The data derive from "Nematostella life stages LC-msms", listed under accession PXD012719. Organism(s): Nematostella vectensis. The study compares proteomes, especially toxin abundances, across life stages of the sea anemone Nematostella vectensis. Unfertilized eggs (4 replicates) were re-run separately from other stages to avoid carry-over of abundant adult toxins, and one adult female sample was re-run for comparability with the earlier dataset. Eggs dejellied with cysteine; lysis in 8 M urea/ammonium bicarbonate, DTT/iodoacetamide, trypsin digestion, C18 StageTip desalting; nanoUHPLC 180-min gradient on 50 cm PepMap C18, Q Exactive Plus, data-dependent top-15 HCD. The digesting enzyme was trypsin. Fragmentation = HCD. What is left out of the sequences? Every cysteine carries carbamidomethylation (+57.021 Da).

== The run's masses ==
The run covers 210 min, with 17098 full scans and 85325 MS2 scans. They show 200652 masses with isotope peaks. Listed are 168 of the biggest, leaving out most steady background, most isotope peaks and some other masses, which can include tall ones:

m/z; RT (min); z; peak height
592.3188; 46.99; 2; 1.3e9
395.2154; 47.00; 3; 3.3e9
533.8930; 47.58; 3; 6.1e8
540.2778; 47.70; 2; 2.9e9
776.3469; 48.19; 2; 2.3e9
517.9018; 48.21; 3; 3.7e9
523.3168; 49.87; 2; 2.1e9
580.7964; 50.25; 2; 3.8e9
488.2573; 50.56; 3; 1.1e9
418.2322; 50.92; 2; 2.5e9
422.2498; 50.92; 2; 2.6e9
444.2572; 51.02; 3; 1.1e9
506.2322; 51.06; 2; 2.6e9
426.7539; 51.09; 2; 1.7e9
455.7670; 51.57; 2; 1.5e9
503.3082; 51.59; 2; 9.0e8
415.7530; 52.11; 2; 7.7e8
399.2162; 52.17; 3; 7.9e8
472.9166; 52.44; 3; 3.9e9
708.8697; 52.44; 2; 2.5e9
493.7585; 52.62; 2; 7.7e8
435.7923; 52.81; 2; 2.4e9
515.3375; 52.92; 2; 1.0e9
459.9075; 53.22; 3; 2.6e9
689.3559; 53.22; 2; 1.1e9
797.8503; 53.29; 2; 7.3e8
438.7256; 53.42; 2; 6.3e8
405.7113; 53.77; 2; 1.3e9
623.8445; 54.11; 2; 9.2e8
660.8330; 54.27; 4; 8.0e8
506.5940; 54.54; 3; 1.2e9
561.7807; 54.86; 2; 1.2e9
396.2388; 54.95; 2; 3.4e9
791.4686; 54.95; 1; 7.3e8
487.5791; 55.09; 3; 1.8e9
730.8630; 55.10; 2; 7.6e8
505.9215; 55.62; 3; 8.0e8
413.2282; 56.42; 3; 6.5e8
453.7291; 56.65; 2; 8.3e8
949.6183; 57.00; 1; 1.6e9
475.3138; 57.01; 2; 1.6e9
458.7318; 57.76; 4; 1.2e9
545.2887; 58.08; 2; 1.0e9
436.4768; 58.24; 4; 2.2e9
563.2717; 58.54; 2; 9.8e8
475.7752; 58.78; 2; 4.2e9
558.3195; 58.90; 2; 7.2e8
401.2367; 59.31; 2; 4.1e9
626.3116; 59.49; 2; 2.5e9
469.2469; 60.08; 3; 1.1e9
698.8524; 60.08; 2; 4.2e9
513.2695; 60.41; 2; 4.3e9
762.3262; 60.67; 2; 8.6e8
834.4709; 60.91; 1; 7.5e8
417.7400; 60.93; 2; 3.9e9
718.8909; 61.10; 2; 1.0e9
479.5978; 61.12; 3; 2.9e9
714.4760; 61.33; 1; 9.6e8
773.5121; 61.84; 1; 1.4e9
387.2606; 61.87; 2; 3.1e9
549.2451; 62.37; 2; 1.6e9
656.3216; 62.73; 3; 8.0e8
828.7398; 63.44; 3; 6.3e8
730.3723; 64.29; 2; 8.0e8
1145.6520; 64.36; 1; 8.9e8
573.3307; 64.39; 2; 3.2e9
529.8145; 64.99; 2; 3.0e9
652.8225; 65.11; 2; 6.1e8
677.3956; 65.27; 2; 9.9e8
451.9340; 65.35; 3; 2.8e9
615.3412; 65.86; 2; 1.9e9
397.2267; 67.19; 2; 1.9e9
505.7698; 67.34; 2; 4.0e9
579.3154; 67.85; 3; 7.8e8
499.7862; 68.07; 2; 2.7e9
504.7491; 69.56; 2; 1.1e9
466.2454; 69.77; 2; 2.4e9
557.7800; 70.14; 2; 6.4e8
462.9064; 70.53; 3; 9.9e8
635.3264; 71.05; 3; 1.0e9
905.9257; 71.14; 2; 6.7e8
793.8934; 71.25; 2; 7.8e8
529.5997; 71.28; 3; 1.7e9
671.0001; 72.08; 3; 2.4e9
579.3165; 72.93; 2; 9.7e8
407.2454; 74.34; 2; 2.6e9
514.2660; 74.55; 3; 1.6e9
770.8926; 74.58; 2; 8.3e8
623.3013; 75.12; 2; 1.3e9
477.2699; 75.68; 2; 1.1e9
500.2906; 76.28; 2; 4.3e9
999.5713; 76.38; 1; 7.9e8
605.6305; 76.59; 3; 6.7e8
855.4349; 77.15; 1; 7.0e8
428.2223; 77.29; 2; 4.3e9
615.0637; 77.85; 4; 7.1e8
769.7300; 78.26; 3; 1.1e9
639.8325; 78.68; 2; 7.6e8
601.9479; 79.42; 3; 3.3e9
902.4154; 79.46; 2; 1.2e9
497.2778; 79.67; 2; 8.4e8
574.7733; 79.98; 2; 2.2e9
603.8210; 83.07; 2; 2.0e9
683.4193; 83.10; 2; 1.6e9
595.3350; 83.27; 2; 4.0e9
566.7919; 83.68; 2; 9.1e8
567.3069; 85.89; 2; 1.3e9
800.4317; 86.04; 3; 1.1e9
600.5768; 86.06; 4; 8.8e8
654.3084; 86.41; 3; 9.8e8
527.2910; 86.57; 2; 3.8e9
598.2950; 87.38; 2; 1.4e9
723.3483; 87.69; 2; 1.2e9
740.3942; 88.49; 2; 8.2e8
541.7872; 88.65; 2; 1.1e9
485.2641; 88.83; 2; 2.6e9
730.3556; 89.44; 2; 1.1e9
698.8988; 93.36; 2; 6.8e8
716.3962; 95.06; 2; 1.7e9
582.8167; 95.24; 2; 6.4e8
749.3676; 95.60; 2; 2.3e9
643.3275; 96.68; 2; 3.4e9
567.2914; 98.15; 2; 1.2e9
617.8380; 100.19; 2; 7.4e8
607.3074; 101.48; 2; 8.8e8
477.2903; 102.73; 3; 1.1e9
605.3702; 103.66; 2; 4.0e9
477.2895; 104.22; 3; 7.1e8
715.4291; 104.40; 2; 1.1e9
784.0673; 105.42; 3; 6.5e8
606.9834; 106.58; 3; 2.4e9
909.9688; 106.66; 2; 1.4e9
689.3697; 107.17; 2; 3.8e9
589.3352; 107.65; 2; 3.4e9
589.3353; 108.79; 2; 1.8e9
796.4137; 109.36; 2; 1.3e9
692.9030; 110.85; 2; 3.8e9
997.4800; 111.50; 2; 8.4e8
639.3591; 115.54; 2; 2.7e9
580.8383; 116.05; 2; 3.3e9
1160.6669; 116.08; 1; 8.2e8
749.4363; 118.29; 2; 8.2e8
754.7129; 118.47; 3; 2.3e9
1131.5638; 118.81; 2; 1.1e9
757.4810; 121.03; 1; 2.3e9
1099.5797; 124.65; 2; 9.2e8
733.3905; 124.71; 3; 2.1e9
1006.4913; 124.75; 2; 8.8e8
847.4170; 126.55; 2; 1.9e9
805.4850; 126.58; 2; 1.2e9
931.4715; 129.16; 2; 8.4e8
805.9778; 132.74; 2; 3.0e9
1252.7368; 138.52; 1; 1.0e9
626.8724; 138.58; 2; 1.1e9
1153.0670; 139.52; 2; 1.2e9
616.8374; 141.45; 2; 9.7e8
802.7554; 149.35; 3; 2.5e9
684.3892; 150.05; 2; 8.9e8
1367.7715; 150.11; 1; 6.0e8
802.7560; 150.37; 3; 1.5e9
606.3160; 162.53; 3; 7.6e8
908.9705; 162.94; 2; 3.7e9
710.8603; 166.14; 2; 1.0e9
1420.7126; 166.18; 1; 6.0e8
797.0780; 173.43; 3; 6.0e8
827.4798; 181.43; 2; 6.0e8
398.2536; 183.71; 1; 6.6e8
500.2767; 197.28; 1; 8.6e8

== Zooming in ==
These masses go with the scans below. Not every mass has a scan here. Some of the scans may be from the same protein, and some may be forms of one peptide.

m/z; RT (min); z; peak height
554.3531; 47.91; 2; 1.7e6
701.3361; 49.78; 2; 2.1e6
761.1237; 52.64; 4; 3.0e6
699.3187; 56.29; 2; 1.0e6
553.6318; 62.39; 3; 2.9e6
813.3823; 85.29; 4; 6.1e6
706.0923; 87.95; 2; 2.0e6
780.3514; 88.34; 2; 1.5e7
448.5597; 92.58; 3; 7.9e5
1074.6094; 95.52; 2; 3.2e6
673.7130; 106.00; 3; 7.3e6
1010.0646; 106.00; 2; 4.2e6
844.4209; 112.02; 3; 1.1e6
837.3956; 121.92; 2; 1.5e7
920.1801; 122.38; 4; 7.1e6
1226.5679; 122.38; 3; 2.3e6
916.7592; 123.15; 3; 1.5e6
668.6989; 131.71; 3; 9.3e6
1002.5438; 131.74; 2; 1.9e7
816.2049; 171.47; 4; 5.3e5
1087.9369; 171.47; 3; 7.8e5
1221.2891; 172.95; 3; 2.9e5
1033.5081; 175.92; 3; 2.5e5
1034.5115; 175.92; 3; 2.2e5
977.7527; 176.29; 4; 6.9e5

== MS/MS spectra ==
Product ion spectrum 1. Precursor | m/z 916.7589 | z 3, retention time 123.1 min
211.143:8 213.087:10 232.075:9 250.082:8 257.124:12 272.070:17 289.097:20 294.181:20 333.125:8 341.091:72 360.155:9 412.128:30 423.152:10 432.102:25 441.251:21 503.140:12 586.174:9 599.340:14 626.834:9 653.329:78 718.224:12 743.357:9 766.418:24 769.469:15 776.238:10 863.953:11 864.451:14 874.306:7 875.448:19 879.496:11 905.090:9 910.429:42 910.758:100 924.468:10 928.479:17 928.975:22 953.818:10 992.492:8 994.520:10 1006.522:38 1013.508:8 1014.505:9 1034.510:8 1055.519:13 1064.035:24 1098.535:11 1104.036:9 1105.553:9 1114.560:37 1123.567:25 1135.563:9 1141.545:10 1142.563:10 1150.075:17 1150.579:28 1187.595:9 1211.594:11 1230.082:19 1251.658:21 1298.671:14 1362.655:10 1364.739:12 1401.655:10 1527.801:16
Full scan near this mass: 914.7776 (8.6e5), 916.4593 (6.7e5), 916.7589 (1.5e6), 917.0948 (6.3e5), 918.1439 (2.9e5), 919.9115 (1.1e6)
Top candidate: QCCATDGVEAQYIKEDILPDFFK isolated at M+1 [0.98]
Source protein: Splicing factor 3B subunit 1 (NEMVEDRAFT_v1g241911, A7S041)
Annotation:
  211.143 LP internal
  213.087 PD internal
  232.075 CA internal
  272.070 b2-17
  289.097 b2
  294.181 y2
  333.125 CAT internal
  360.155 PDF internal
  432.102 b3-17
  441.251 y3
  503.140 b4-17
  653.329 y5
  718.224 b6-18
  766.418 y6
  776.238 b7-17
  863.953 y14^2+
  864.451 y14^2+ iso1
  874.306 b8-18
  879.496 y7
  910.429 parent-18^3+
  910.758 parent-17^3+
  928.479 y15^2+
  928.975 y15^2+ iso1
  994.520 y8
  1006.522 y17^2+
  1055.519 y18-17^2+
  1064.035 y18^2+
  1105.553 y9-18
  1114.560 y19^2+
  1123.567 y9
  1150.075 y20^2+
  1150.579 y20^2+ iso1
  1230.082 y21^2+
  1251.658 y10
  1364.739 y11
  1527.801 y12

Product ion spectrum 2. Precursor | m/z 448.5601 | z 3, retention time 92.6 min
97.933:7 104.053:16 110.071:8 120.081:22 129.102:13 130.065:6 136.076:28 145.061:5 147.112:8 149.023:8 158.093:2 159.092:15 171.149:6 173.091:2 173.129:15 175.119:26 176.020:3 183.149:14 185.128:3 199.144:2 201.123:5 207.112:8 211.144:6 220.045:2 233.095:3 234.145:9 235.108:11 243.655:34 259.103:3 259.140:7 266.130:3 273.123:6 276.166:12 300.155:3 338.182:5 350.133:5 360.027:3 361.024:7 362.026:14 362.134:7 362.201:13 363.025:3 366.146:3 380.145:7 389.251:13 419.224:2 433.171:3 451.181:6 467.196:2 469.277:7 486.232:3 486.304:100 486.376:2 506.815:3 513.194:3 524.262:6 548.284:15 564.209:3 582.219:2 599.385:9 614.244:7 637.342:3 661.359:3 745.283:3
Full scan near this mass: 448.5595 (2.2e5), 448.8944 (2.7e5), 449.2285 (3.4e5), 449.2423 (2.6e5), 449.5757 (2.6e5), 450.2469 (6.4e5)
Top candidate: YAYDTMLPITR [0.99]
Source protein: Proteasome subunit alpha type (NEMVEDRAFT_v1g10968, A7SI51)
Annotation:
  104.053 M immonium
  136.076 Y immonium
  158.093 y1-17
  175.119 y1
  183.149 LP-28 internal
  207.112 a2
  211.144 LP internal
  233.095 TM internal
  235.108 b2
  243.655 y4^2+
  259.140 y2-17
  276.166 y2
  350.133 AYD internal
  362.134 YDT-18 internal
  380.145 YDT internal
  389.251 y3
  451.181 AYDT internal
  469.277 y4-17
  486.304 y4
  513.194 b4
  599.385 y5
  614.244 b5
  745.283 b6

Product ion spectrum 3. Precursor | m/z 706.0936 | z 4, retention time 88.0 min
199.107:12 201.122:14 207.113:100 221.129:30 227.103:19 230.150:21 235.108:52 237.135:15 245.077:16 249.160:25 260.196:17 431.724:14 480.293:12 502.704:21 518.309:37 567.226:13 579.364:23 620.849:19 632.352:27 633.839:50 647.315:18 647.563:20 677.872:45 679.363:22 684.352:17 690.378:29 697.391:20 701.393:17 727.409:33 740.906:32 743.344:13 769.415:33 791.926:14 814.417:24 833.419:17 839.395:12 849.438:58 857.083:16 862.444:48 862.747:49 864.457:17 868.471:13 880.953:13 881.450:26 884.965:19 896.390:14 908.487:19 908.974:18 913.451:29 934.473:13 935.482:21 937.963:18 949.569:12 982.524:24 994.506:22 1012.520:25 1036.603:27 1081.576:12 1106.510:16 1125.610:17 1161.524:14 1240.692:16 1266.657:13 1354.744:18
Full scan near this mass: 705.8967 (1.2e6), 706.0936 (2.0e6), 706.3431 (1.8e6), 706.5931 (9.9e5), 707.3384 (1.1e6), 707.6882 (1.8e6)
Top candidate: FSPEKDSCTADEVNGFSGLKEVYLK isolated at M+1 [0.90]
Source protein: GST C-terminal domain-containing protein (NEMVEDRAFT_v1g131971, A7SU84)
Annotation:
  207.113 a2
  235.108 b2
  260.196 y2
  620.849 y11^2+
  647.315 y23^4+
  647.563 y23^4+ iso1
  677.872 y12^2+
  727.409 y13^2+
  791.926 y14^2+
  849.438 y15^2+
  862.747 y23^3+
  884.965 y16^2+
  935.482 y17^2+
  949.569 y8
  1036.603 y9
  1240.692 y11
  1354.744 y12

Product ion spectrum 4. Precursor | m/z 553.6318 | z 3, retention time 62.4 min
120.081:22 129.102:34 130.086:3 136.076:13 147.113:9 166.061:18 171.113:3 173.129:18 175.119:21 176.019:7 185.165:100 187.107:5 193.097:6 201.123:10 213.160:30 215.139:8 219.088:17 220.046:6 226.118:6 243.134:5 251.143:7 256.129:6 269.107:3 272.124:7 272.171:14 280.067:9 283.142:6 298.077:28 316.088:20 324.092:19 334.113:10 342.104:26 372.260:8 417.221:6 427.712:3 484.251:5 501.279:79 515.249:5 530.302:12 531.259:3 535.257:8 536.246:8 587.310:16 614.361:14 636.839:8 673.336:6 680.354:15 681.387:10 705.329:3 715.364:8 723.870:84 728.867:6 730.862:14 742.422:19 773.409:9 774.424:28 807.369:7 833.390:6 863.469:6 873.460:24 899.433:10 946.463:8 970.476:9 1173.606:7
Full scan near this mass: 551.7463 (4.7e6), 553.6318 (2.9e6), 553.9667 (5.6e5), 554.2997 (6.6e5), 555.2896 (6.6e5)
Top candidate: LVSSVGDKMQIPTQR [0.90]
Source protein: Proteasome subunit alpha type (NEMVEDRAFT_v1g10968, A7SI51)
Annotation:
  175.119 y1
  185.165 a2
  187.107 VS internal
  213.160 b2
  251.143 y4^2+
  272.124 VGD internal
  484.251 y4-17
  501.279 y4
  587.310 y10^2+
  614.361 y5
  636.839 y11^2+
  680.354 y12^2+
  715.364 y13-17^2+
  723.870 y13^2+
  742.422 y6
  773.409 y14^2+
  873.460 y7
  1173.606 y10

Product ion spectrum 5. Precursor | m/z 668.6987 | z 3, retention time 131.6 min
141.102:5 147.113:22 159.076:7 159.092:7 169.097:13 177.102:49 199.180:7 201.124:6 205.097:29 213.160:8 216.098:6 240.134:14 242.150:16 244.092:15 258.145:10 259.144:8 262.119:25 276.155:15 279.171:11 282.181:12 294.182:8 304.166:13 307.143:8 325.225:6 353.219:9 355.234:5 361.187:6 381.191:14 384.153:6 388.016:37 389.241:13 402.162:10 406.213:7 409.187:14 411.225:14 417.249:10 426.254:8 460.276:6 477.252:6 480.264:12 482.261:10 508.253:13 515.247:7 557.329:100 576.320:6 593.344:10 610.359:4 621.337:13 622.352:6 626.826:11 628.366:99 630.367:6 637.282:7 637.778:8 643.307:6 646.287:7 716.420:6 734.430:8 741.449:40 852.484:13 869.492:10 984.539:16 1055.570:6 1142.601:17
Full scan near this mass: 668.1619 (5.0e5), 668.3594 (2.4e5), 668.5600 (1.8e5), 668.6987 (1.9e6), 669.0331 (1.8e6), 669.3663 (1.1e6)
Top candidate: GFGFVLLQSADQIAPAIEK [0.75]; or anything else [0.25]
Annotation:
  141.102 AP-28 internal
  147.113 y1
  159.076 SA internal
  169.097 AP internal
  177.102 a2
  205.097 b2
  213.160 VL internal
  216.098 QS internal
  240.134 APA internal
  242.150 LQ internal
  244.092 DQ internal
  258.145 y2-18
  262.119 b3
  276.155 y2
  279.171 y5^2+
  282.181 IAP internal
  304.166 GFV internal
  353.219 IAPA internal
  355.234 LLQ internal
  381.191 a4
  389.241 y3
  402.162 QSAD internal
  409.187 b4
  411.225 PAIE internal
  417.249 GFVL internal
  426.254 y8-18^2+
  460.276 y4
  480.264 a5
  508.253 b5
  557.329 y5
  593.344 a6
  610.359 y6-18
  621.337 b6
  626.826 y12-18^2+
  628.366 y6
  716.420 b7-18
  734.430 b7
  741.449 y7
  852.484 y8-17
  984.539 y9
  1055.570 y10
  1142.601 y11

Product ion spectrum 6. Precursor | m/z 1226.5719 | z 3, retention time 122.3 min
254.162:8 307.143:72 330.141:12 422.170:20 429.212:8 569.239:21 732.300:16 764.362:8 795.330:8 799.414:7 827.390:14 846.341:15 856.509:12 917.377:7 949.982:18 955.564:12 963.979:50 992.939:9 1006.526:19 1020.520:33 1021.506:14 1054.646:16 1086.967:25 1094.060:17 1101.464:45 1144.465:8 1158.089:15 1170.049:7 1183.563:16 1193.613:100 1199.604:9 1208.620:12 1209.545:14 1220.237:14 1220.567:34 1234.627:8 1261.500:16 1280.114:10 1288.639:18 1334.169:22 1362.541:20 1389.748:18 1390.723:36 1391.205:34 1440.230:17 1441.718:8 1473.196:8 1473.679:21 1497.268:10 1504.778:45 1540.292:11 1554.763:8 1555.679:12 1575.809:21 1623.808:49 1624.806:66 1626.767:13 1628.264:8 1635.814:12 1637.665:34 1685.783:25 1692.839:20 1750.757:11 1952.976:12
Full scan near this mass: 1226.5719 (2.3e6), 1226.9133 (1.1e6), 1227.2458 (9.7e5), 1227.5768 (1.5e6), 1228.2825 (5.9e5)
Top candidate: RPYGVGLLVVGYDDMGPHIFQTCPSANYFDCK isolated at M+1 [0.98]
Source protein: Proteasome subunit alpha type (NEMVEDRAFT_v1g10968, A7SI51)
Annotation:
  254.162 b2
  307.143 y2
  422.170 y3
  569.239 y4
  732.300 y5
  846.341 y6
  856.509 b8
  917.377 y7
  955.564 b9
  963.979 b18^2+
  992.939 y16^2+
  1020.520 b19^2+
  1054.646 b10
  1086.967 y18^2+
  1094.060 b20^2+
  1101.464 y9
  1144.465 y19^2+
  1158.089 b21^2+
  1199.604 b22-18^2+
  1208.620 b22^2+
  1220.237 parent-18^3+
  1220.567 parent-17^3+
  1261.500 y10
  1280.114 b23-17^2+
  1288.639 b23^2+
  1362.541 y11
  1389.748 b13
  1473.196 b27^2+
  1504.778 b14
  1554.763 b28^2+
  1628.264 b29^2+
  1635.814 b15
  1637.665 y13
  1685.783 b30^2+
  1692.839 b16
  1750.757 y14

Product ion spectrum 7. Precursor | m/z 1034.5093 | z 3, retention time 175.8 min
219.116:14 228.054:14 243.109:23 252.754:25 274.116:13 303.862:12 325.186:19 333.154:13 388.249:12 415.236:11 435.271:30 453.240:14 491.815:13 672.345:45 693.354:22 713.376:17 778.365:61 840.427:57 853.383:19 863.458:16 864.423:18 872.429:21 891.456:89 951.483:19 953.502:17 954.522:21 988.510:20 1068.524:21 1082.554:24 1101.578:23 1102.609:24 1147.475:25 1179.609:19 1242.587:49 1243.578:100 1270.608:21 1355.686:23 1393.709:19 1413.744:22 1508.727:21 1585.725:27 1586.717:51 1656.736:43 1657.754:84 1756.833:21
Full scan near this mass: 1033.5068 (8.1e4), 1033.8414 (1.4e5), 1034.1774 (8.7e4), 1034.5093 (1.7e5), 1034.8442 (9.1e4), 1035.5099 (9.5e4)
Top candidate: IPVEHSDLPINQVADDICELFEEFLR isolated at M+3 [0.98]
Source protein: Uncharacterized protein (NEMVEDRAFT_v1g245328, A7SHL9)
Annotation:
  243.109 NQ internal
  325.186 PIN internal
  435.271 y3
  672.345 b12^2+
  693.354 y5
  713.376 b13-17^2+
  778.365 b7
  840.427 y6
  863.458 a8
  872.429 b16^2+
  891.456 b8
  953.502 y7
  988.510 b9
  1082.554 y8
  1101.578 b10
  1242.587 y9
  1355.686 y10
  1585.725 y12
  1586.717 y12 iso1
  1656.736 y13

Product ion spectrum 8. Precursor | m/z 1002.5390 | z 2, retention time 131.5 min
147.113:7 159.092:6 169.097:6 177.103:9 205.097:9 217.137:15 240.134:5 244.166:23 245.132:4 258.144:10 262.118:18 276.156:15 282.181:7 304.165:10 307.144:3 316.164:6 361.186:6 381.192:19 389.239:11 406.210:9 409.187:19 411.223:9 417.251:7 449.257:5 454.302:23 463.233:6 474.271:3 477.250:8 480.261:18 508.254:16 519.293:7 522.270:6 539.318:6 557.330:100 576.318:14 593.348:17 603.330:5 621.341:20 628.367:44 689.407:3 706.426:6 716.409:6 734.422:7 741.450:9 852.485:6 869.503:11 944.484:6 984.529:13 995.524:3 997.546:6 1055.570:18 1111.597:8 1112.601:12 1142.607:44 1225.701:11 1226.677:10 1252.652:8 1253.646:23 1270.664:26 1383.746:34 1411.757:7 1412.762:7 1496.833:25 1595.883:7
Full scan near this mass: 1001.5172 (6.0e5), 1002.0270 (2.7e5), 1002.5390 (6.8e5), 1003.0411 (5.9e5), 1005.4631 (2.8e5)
Top candidate: GFGFVLLQSADQIAPAIEK [0.75]; or anything else [0.25]
Annotation:
  147.113 y1
  169.097 AP internal
  177.103 a2
  205.097 b2
  240.134 APA internal
  258.144 y2-18
  262.118 b3
  276.156 y2
  282.181 IAP internal
  304.165 GFV internal
  381.192 a4
  389.239 y3
  409.187 b4
  411.223 PAIE internal
  417.251 GFVL internal
  454.302 VLLQ internal
  480.261 a5
  508.254 b5
  539.318 y5-18
  557.330 y5
  593.348 a6
  603.330 b6-18
  621.341 b6
  628.367 y6
  706.426 a7
  716.409 b7-18
  734.422 b7
  741.450 y7
  852.485 y8-17
  869.503 y8
  984.529 y9
  1055.570 y10
  1142.607 y11
  1252.652 y12-18
  1253.646 y12-17
  1270.664 y12
  1383.746 y13
  1496.833 y14

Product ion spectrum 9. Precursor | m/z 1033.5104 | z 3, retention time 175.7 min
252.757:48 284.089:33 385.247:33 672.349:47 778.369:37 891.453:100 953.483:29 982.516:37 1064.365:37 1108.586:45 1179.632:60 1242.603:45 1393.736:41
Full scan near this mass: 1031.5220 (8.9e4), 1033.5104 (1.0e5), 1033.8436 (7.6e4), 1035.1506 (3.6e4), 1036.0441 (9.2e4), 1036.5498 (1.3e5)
Top candidate: IPVEHSDLPINQVADDICELFEEFLR [0.60]; or anything else [0.40]
Source protein: Uncharacterized protein (NEMVEDRAFT_v1g245328, A7SHL9), if the peptide is right
Annotation:
  672.349 b12^2+
  778.369 b7
  891.453 b8
  1242.603 y9

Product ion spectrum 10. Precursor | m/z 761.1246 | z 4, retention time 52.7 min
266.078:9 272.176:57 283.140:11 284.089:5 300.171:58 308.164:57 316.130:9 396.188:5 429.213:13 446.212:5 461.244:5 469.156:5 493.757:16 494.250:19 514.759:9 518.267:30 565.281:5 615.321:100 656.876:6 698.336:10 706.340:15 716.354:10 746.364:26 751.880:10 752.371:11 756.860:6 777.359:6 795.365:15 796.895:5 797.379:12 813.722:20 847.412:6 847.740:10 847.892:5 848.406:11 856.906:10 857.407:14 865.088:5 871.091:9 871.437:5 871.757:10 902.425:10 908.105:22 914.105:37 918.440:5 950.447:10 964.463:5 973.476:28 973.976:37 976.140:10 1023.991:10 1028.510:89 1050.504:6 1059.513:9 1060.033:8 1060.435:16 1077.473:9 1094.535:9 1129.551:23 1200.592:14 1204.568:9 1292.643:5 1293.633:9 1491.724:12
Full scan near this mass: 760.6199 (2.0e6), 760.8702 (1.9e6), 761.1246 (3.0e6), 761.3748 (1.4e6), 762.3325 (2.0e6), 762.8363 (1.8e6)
Top candidate: IWEATPSHATPGQATPGHATPGGTTPGGASAR isolated at M+2 [0.99]
Source protein: Splicing factor 3B subunit 1 (NEMVEDRAFT_v1g241911, A7S041)
Annotation:
  272.176 a2
  283.140 PGQ internal
  300.171 b2
  308.164 y7^2+
  316.130 WE internal
  429.213 b3
  461.244 y5
  514.759 y12^2+
  518.267 y6
  565.281 y13^2+
  615.321 y7
  746.364 y17^2+
  752.371 y25^3+
  796.895 y18^2+
  813.722 y27^3+
  847.412 y28^3+
  847.740 y28^3+ iso1
  857.407 y10-17
  871.091 y29^3+
  914.105 y30^3+
  964.463 y22-18^2+
  973.476 y22^2+
  973.976 y22^2+ iso1
  976.140 y31^3+
  1023.991 y23^2+
  1028.510 y12
  1050.504 y24-18^2+
  1059.513 y24^2+
  1094.535 b10
  1129.551 y13
  1200.592 y14
  1204.568 b25-17^2+
  1491.724 y17

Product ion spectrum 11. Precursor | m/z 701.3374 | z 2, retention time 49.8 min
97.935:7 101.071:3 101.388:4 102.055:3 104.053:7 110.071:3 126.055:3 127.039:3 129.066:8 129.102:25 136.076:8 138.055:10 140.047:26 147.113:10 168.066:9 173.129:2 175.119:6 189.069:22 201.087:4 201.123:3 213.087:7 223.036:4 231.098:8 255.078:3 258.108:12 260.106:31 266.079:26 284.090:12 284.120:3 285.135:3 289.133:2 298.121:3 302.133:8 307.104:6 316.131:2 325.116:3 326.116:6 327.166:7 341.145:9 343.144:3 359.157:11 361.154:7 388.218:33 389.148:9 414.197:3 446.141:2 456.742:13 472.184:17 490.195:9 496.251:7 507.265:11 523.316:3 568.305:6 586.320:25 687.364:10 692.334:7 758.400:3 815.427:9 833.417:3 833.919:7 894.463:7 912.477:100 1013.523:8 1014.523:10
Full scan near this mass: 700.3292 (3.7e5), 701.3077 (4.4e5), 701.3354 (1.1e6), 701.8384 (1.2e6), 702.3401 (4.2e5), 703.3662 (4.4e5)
Top candidate: MGAETPGATPTPGSK [0.99]
Source protein: Splicing factor 3B subunit 1 (NEMVEDRAFT_v1g241911, A7S041)
Annotation:
  101.071 GA-28 internal
  102.055 E immonium
  104.053 M immonium
  129.066 GA internal
  129.102 y1-18
  147.113 y1
  189.069 b2
  201.087 AE internal
  213.087 ET-18 internal
  231.098 ET internal
  258.108 GAE internal
  260.106 b3
  302.133 AET internal
  327.166 TPGA internal
  359.157 GAET internal
  361.154 a4
  388.218 y4
  389.148 b4
  456.742 y10^2+
  472.184 b5-18
  490.195 b5
  507.265 y11^2+
  568.305 y6-18
  586.320 y6
  687.364 y7
  692.334 parent-18^2+
  758.400 y8
  815.427 y9
  894.463 y10-18
  912.477 y10
  1013.523 y11
  1014.523 y11 iso1

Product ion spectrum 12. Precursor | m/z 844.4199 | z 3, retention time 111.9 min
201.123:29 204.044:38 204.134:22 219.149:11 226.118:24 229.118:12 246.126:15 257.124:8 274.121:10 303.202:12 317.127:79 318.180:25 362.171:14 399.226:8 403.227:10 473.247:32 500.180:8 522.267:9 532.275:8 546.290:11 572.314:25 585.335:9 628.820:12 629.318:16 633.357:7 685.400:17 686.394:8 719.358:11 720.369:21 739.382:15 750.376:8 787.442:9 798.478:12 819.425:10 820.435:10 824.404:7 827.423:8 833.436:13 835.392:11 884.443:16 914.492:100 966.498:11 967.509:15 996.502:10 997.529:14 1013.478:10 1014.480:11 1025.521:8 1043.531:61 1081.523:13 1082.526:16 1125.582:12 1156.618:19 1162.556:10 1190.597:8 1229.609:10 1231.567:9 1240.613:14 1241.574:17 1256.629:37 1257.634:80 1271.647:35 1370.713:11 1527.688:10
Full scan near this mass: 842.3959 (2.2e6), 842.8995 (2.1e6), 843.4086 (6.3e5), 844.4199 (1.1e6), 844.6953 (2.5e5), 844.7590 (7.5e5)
Top candidate: SIDLRPSDLQDKMEDINAWVGK isolated at M+1 [0.55]; or SIDLRPSDLQDKMEDIN(deam)AWVGK [0.30]
The extra dalton could be deamidation or an isotope peak.
Source protein: GST C-terminal domain-containing protein (NEMVEDRAFT_v1g131971, A7SU84)
Annotation for the leading candidate:
  201.123 b2
  204.134 y2
  303.202 y3
  585.335 b5
  750.376 b13^2+
  787.442 y7
  884.443 b8
  997.529 b9
  1014.480 y9-17
  1125.582 b10
  1162.556 y10
  1240.613 b11

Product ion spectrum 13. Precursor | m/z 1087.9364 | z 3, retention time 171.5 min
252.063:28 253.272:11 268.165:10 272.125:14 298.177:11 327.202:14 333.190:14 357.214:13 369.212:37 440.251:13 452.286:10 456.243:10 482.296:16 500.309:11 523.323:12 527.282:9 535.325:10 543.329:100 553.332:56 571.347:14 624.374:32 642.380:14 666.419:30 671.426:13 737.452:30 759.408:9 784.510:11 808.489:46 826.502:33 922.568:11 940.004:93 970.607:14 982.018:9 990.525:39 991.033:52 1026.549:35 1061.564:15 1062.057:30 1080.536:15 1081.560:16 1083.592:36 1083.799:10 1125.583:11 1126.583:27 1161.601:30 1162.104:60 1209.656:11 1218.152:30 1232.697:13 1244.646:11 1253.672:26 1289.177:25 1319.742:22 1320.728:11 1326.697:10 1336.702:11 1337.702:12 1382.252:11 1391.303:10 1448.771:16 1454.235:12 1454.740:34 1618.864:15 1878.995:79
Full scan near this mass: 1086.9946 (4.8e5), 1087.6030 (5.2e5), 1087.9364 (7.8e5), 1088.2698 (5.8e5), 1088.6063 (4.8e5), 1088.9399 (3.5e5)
Top candidate: TITALALAALAEAATPYGIESFDSVLKPLWK isolated at M+1 [0.99]
Source protein: Splicing factor 3B subunit 1 (NEMVEDRAFT_v1g241911, A7S041)
Annotation:
  272.125 AEA internal
  298.177 b3-18
  327.202 ALAA internal
  333.190 y2
  357.214 TALA internal
  369.212 b4-18
  482.296 b5-18
  500.309 b5
  543.329 y4
  553.332 b6-18
  571.347 b6
  666.419 b7-18
  671.426 y5
  737.452 b8-18
  784.510 y6
  808.489 b9-18
  826.502 b9
  940.004 y16^2+
  970.607 y8
  982.018 y17-17^2+
  990.525 y17^2+
  991.033 y17^2+ iso1
  1061.564 y19^2+
  1062.057 y19^2+ iso1
  1161.601 y21^2+
  1162.104 y21^2+ iso1
  1209.656 y22-17^2+
  1218.152 y22^2+
  1232.697 y10
  1244.646 y23-18^2+
  1253.672 y23^2+
  1289.177 y24^2+
  1319.742 y11
  1336.702 y25-18^2+
  1448.771 y12
  1618.864 y14
  1878.995 y16

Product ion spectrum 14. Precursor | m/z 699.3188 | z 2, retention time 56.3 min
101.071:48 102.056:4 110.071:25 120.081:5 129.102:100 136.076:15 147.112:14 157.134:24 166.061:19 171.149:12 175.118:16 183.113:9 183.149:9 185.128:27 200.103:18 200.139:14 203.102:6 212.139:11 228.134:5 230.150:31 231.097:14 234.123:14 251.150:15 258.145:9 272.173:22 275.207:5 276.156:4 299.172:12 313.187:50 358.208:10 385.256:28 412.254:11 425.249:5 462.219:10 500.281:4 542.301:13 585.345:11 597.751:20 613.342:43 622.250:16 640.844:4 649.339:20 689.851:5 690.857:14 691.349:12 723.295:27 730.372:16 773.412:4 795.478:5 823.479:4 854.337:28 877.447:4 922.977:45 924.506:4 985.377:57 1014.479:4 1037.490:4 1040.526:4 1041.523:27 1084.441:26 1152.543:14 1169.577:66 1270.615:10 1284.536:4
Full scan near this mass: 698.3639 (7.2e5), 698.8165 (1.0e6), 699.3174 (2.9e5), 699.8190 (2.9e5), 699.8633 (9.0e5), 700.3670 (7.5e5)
Top candidate: IAQVMMTCGEEK isolated at M+1 [0.99]
Source protein: Splicing factor 3B subunit 1 (NEMVEDRAFT_v1g241911, A7S041)
Annotation:
  101.071 Q immonium
  102.056 E immonium
  129.102 y1-18
  147.112 y1
  157.134 a2
  185.128 b2
  258.145 y2-18
  276.156 y2
  299.172 AQV internal
  313.187 b3
  412.254 b4
  462.219 y4
  597.751 y10-18^2+
  622.250 y5
  723.295 y6
  854.337 y7
  985.377 y8
  1084.441 y9

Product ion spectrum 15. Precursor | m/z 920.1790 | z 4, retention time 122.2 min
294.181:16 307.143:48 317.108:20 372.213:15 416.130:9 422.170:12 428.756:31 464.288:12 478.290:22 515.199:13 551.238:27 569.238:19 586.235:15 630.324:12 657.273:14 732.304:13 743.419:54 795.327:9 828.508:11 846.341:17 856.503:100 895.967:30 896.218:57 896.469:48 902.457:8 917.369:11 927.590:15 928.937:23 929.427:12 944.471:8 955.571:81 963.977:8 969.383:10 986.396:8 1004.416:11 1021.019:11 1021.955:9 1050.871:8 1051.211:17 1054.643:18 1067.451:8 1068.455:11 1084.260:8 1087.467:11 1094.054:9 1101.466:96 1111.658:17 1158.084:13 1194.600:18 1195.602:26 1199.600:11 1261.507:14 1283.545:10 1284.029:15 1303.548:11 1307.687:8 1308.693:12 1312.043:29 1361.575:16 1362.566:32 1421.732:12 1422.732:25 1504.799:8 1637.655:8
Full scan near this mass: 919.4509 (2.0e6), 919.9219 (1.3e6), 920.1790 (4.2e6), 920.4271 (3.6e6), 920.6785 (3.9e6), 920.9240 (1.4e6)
Top candidate: RPYGVGLLVVGYDDMGPHIFQTCPSANYFDCK isolated at M+1 [0.99]
Source protein: Proteasome subunit alpha type (NEMVEDRAFT_v1g10968, A7SI51)
Annotation:
  307.143 y2
  372.213 b7^2+
  422.170 y3
  428.756 b8^2+
  478.290 b9^2+
  551.238 y9^2+
  569.238 y4
  732.304 y5
  743.419 b7
  828.508 a8
  846.341 y6
  856.503 b8
  917.369 y7
  944.471 b26^3+
  955.571 b9
  963.977 b18^2+
  986.396 y8-18
  1004.416 y8
  1054.643 b10
  1094.054 b20^2+
  1101.466 y9
  1111.658 b11
  1158.084 b21^2+
  1199.600 b22-18^2+
  1261.507 y10
  1283.545 y21^2+
  1312.043 y22^2+
  1361.575 y23^2+
  1362.566 y11
  1504.799 b14
  1637.655 y13

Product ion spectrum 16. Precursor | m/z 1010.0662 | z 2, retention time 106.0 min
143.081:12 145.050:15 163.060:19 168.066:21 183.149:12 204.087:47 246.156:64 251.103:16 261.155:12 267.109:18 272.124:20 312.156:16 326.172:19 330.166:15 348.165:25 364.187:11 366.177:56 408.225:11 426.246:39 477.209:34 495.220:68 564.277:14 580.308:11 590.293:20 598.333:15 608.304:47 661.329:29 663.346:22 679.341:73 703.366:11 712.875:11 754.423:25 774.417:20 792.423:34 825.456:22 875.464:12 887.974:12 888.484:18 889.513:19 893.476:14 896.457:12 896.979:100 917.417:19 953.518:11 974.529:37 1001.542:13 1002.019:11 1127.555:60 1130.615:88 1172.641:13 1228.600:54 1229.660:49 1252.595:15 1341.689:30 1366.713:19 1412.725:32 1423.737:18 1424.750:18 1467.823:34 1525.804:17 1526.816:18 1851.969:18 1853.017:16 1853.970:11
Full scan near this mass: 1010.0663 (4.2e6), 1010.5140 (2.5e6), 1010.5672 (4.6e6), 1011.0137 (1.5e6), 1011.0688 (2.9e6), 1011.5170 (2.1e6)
Top candidate: ILPIDTHVGVSIAGLTADAR [0.90]
Source protein: Proteasome subunit alpha type (NEMVEDRAFT_v1g10968, A7SI51)
Annotation:
  246.156 y2
  312.156 IDT-18 internal
  326.172 PID internal
  330.166 IDT internal
  564.277 PIDTH internal
  663.346 PIDTHV internal
  703.366 y7
  774.417 y8
  887.974 y18-18^2+
  889.513 b8
  896.979 y18^2+
  953.518 y19^2+
  974.529 y10
  1001.542 parent-17^2+
  1130.615 y12
Further peaks fit a co-eluting peptide: AAEYLAENNTGDNAKPVVSFIAGVTAPPGR [z=3] - b2 143.081, b3 272.124, y4 426.246, y6 598.333, y8 754.423, y9 825.456, y12 1172.641, y15 1467.823

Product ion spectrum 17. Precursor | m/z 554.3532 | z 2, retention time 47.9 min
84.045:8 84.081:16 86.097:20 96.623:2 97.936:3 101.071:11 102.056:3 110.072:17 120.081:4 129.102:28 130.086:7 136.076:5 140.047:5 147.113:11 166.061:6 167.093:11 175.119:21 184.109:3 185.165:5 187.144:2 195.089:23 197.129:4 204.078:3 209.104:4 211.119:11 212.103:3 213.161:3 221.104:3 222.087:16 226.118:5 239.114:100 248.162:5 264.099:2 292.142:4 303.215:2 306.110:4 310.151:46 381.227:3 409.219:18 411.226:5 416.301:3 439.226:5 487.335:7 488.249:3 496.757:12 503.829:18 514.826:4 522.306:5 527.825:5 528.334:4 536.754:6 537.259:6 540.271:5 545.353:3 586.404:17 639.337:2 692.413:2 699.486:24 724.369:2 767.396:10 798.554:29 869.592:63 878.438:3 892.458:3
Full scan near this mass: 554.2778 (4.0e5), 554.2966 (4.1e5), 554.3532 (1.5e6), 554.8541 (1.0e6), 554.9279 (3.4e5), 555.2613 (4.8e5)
Top candidate: THAVIVALKR [0.99]
Source protein: Proteasome subunit alpha type (NEMVEDRAFT_v1g10968, A7SI51)
Annotation:
  84.081 K-17 immonium
  86.097 L/I immonium
  110.072 H immonium
  175.119 y1
  185.165 VI-28 internal
  209.104 HA internal
  211.119 a2
  213.161 VI internal
  221.104 b2-18
  239.114 b2
  292.142 b3-18
  303.215 y2
  310.151 b3
  381.227 a4
  409.219 b4
  416.301 y3
  487.335 y4
  503.829 y9^2+
  522.306 b5
  545.353 parent-18^2+
  586.404 y5
  692.413 b7
  699.486 y6
  798.554 y7
  869.592 y8

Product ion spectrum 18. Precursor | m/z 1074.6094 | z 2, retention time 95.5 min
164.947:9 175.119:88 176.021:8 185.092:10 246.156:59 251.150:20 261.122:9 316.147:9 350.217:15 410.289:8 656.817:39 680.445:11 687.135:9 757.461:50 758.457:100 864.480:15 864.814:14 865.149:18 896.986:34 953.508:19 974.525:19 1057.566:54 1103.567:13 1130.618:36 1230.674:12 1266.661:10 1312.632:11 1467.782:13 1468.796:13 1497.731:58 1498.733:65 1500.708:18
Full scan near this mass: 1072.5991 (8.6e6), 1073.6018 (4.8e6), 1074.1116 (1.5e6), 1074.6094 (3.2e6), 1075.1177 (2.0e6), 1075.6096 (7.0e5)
Top candidate: KILPIDTHVGVSIAGLTADAR isolated at M+1 [0.85]; or anything else [0.15]
Source protein: Proteasome subunit alpha type (NEMVEDRAFT_v1g10968, A7SI51)
Annotation:
  175.119 y1
  246.156 y2
  680.445 b6
  896.986 y18^2+
  953.508 y19^2+
  974.525 y10
  1130.618 y12
  1467.782 y15
  1468.796 y15 iso1

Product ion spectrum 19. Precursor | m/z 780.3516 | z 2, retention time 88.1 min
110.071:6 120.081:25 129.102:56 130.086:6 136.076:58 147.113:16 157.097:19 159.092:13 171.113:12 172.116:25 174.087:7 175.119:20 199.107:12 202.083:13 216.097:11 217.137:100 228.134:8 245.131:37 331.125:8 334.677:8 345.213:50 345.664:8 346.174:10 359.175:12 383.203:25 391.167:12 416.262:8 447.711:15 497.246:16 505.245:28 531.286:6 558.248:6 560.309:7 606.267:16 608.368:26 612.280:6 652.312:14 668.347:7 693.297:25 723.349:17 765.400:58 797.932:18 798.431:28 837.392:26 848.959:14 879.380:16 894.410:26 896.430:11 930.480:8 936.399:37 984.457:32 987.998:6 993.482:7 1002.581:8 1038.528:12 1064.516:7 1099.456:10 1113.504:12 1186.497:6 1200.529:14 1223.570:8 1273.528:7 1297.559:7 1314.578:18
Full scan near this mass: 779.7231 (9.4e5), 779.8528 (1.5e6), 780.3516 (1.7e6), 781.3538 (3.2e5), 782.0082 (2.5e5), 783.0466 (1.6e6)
Top candidate: MLNSEFNAFCPTK isolated at M+1 [0.99]
Source protein: GST C-terminal domain-containing protein (NEMVEDRAFT_v1g131971, A7SU84)
Annotation:
  120.081 F immonium
  129.102 y1-18
  130.086 y1-17
  147.113 y1
  217.137 a2
  245.131 b2
  331.125 NSE internal
  345.213 y3
  359.175 b3
  505.245 y4
  652.312 y5
  723.349 y6
  837.392 y7
  984.457 y8
  1113.504 y9
  1200.529 y10
  1297.559 y11-17
  1314.578 y11

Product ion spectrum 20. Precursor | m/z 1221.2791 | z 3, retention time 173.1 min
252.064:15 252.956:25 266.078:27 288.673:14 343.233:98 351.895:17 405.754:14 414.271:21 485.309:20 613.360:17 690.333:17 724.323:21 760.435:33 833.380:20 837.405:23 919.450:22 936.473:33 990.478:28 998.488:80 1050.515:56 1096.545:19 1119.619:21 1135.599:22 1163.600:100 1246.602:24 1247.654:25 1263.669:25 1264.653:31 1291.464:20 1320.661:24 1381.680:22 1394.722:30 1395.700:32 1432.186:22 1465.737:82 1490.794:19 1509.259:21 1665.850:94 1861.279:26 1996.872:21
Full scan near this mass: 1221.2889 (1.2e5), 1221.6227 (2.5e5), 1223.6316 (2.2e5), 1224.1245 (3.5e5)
Top candidate: IPDNPSNVVNITMTASNNLSIAMQEFVFQAAVPK isolated at M+1 [0.35]; or IPDNPSNVVNITMTASN(deam)NLSIAMQEFVFQAAVPK [0.30]; or IPDNPSNVVNITMTASNN(deam)LSIAMQEFVFQAAVPK [0.25]
The extra dalton could be deamidation or an isotope peak.
Source protein: GAE domain-containing protein (NEMVEDRAFT_v1g102466, A7S2T6)
Annotation for the leading candidate:
  343.233 y3
  414.271 y4
  485.309 y5
  613.360 y6
  760.435 y7
  837.405 b8
  919.450 b9-17
  936.473 b9
  1050.515 b10
  1135.599 y10
  1163.600 b11
  1263.669 y11
  1264.653 b12
  1394.722 y12
  1395.700 b13
  1465.737 y13
  1665.850 y15

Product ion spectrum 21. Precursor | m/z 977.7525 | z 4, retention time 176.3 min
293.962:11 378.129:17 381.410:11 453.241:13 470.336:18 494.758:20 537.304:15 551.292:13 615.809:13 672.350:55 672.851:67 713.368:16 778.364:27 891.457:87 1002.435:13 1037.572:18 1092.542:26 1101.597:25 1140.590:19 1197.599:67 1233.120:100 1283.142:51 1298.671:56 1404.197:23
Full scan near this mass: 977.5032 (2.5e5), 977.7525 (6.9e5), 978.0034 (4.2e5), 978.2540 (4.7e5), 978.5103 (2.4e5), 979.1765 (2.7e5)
Top candidate: IPVEHSDLPINQVADDICELFEEFLRLDEPLLK isolated at M+1 [0.85]; or anything else [0.15]
Source protein: Uncharacterized protein (NEMVEDRAFT_v1g245328, A7SHL9)
Annotation:
  470.336 y4
  494.758 b9^2+
  551.292 b10^2+
  672.350 b12^2+
  672.851 b12^2+ iso1
  713.368 b13-17^2+
  778.364 b7
  891.457 b8
  1101.597 b10
  1197.599 y19^2+
  1233.120 y20^2+

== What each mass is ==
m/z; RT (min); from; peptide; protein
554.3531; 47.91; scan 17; THAVIVALKR; Proteasome subunit alpha type (A7SI51)
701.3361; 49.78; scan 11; MGAETPGATPTPGSK; Splicing factor 3B subunit 1 (A7S041)
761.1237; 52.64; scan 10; IWEATPSHATPGQATPGHATPGGTTPGGASAR isolated at M+2; Splicing factor 3B subunit 1 (A7S041)
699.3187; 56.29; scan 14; IAQVMMTCGEEK isolated at M+1; Splicing factor 3B subunit 1 (A7S041)
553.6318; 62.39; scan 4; LVSSVGDKMQIPTQR; Proteasome subunit alpha type (A7SI51)
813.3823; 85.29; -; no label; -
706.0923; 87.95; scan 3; FSPEKDSCTADEVNGFSGLKEVYLK isolated at M+1; GST C-terminal domain-containing protein (A7SU84)
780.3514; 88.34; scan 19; MLNSEFNAFCPTK isolated at M+1; GST C-terminal domain-containing protein (A7SU84)
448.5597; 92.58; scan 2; YAYDTMLPITR; Proteasome subunit alpha type (A7SI51)
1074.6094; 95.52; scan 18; KILPIDTHVGVSIAGLTADAR isolated at M+1; Proteasome subunit alpha type (A7SI51)
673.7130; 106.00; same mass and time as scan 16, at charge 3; ILPIDTHVGVSIAGLTADAR; Proteasome subunit alpha type (A7SI51)
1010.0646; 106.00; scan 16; ILPIDTHVGVSIAGLTADAR; Proteasome subunit alpha type (A7SI51)
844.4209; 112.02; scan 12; SIDLRPSDLQDKMEDINAWVGK isolated at M+1 (uncertain); GST C-terminal domain-containing protein (A7SU84)
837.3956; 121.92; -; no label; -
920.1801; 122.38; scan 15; RPYGVGLLVVGYDDMGPHIFQTCPSANYFDCK isolated at M+1; Proteasome subunit alpha type (A7SI51)
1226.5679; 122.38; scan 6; RPYGVGLLVVGYDDMGPHIFQTCPSANYFDCK isolated at M+1; Proteasome subunit alpha type (A7SI51)
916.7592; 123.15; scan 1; QCCATDGVEAQYIKEDILPDFFK isolated at M+1; Splicing factor 3B subunit 1 (A7S041)
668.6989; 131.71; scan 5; GFGFVLLQSADQIAPAIEK (uncertain); -
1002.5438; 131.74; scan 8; GFGFVLLQSADQIAPAIEK (uncertain); -
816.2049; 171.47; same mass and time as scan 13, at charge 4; TITALALAALAEAATPYGIESFDSVLKPLWK isolated at M+1; Splicing factor 3B subunit 1 (A7S041)
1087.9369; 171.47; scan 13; TITALALAALAEAATPYGIESFDSVLKPLWK isolated at M+1; Splicing factor 3B subunit 1 (A7S041)
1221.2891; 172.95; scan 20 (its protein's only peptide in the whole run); IPDNPSNVVNITMTASNNLSIAMQEFVFQAAVPK isolated at M+1 (uncertain); GAE domain-containing protein (A7S2T6) (rests on one peptide)
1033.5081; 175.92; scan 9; IPVEHSDLPINQVADDICELFEEFLR (uncertain); Uncharacterized protein (A7SHL9), if the peptide is right
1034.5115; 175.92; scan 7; IPVEHSDLPINQVADDICELFEEFLR isolated at M+3; Uncharacterized protein (A7SHL9)
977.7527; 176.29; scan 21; IPVEHSDLPINQVADDICELFEEFLRLDEPLLK isolated at M+1; Uncharacterized protein (A7SHL9)

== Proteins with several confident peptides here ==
- Scans 1, 10, 11, 13 and 14: 5 peptides of Splicing factor 3B subunit 1 (NEMVEDRAFT_v1g241911, A7S041). These scans cover residues 276-307, 339-353, 724-754, 815-837 and 979-990 of its 1325 residues.
- Scans 2, 4, 6, 15, 16, 17 and 18: 6 peptides of Proteasome subunit alpha type (NEMVEDRAFT_v1g10968, A7SI51). These scans cover residues 41-50, 61-81, 96-121 and 125-156 of its 232 residues.
- Scans 3, 12 and 19: 3 peptides of GST C-terminal domain-containing protein (NEMVEDRAFT_v1g131971, A7SU84). These scans cover residues 68-92, 125-137 and 141-162 of its 233 residues.
- Scans 7 and 21: 2 peptides of Uncharacterized protein (NEMVEDRAFT_v1g245328, A7SHL9). These scans cover residues 19-51 of its 237 residues. Scan 9 may belong here too.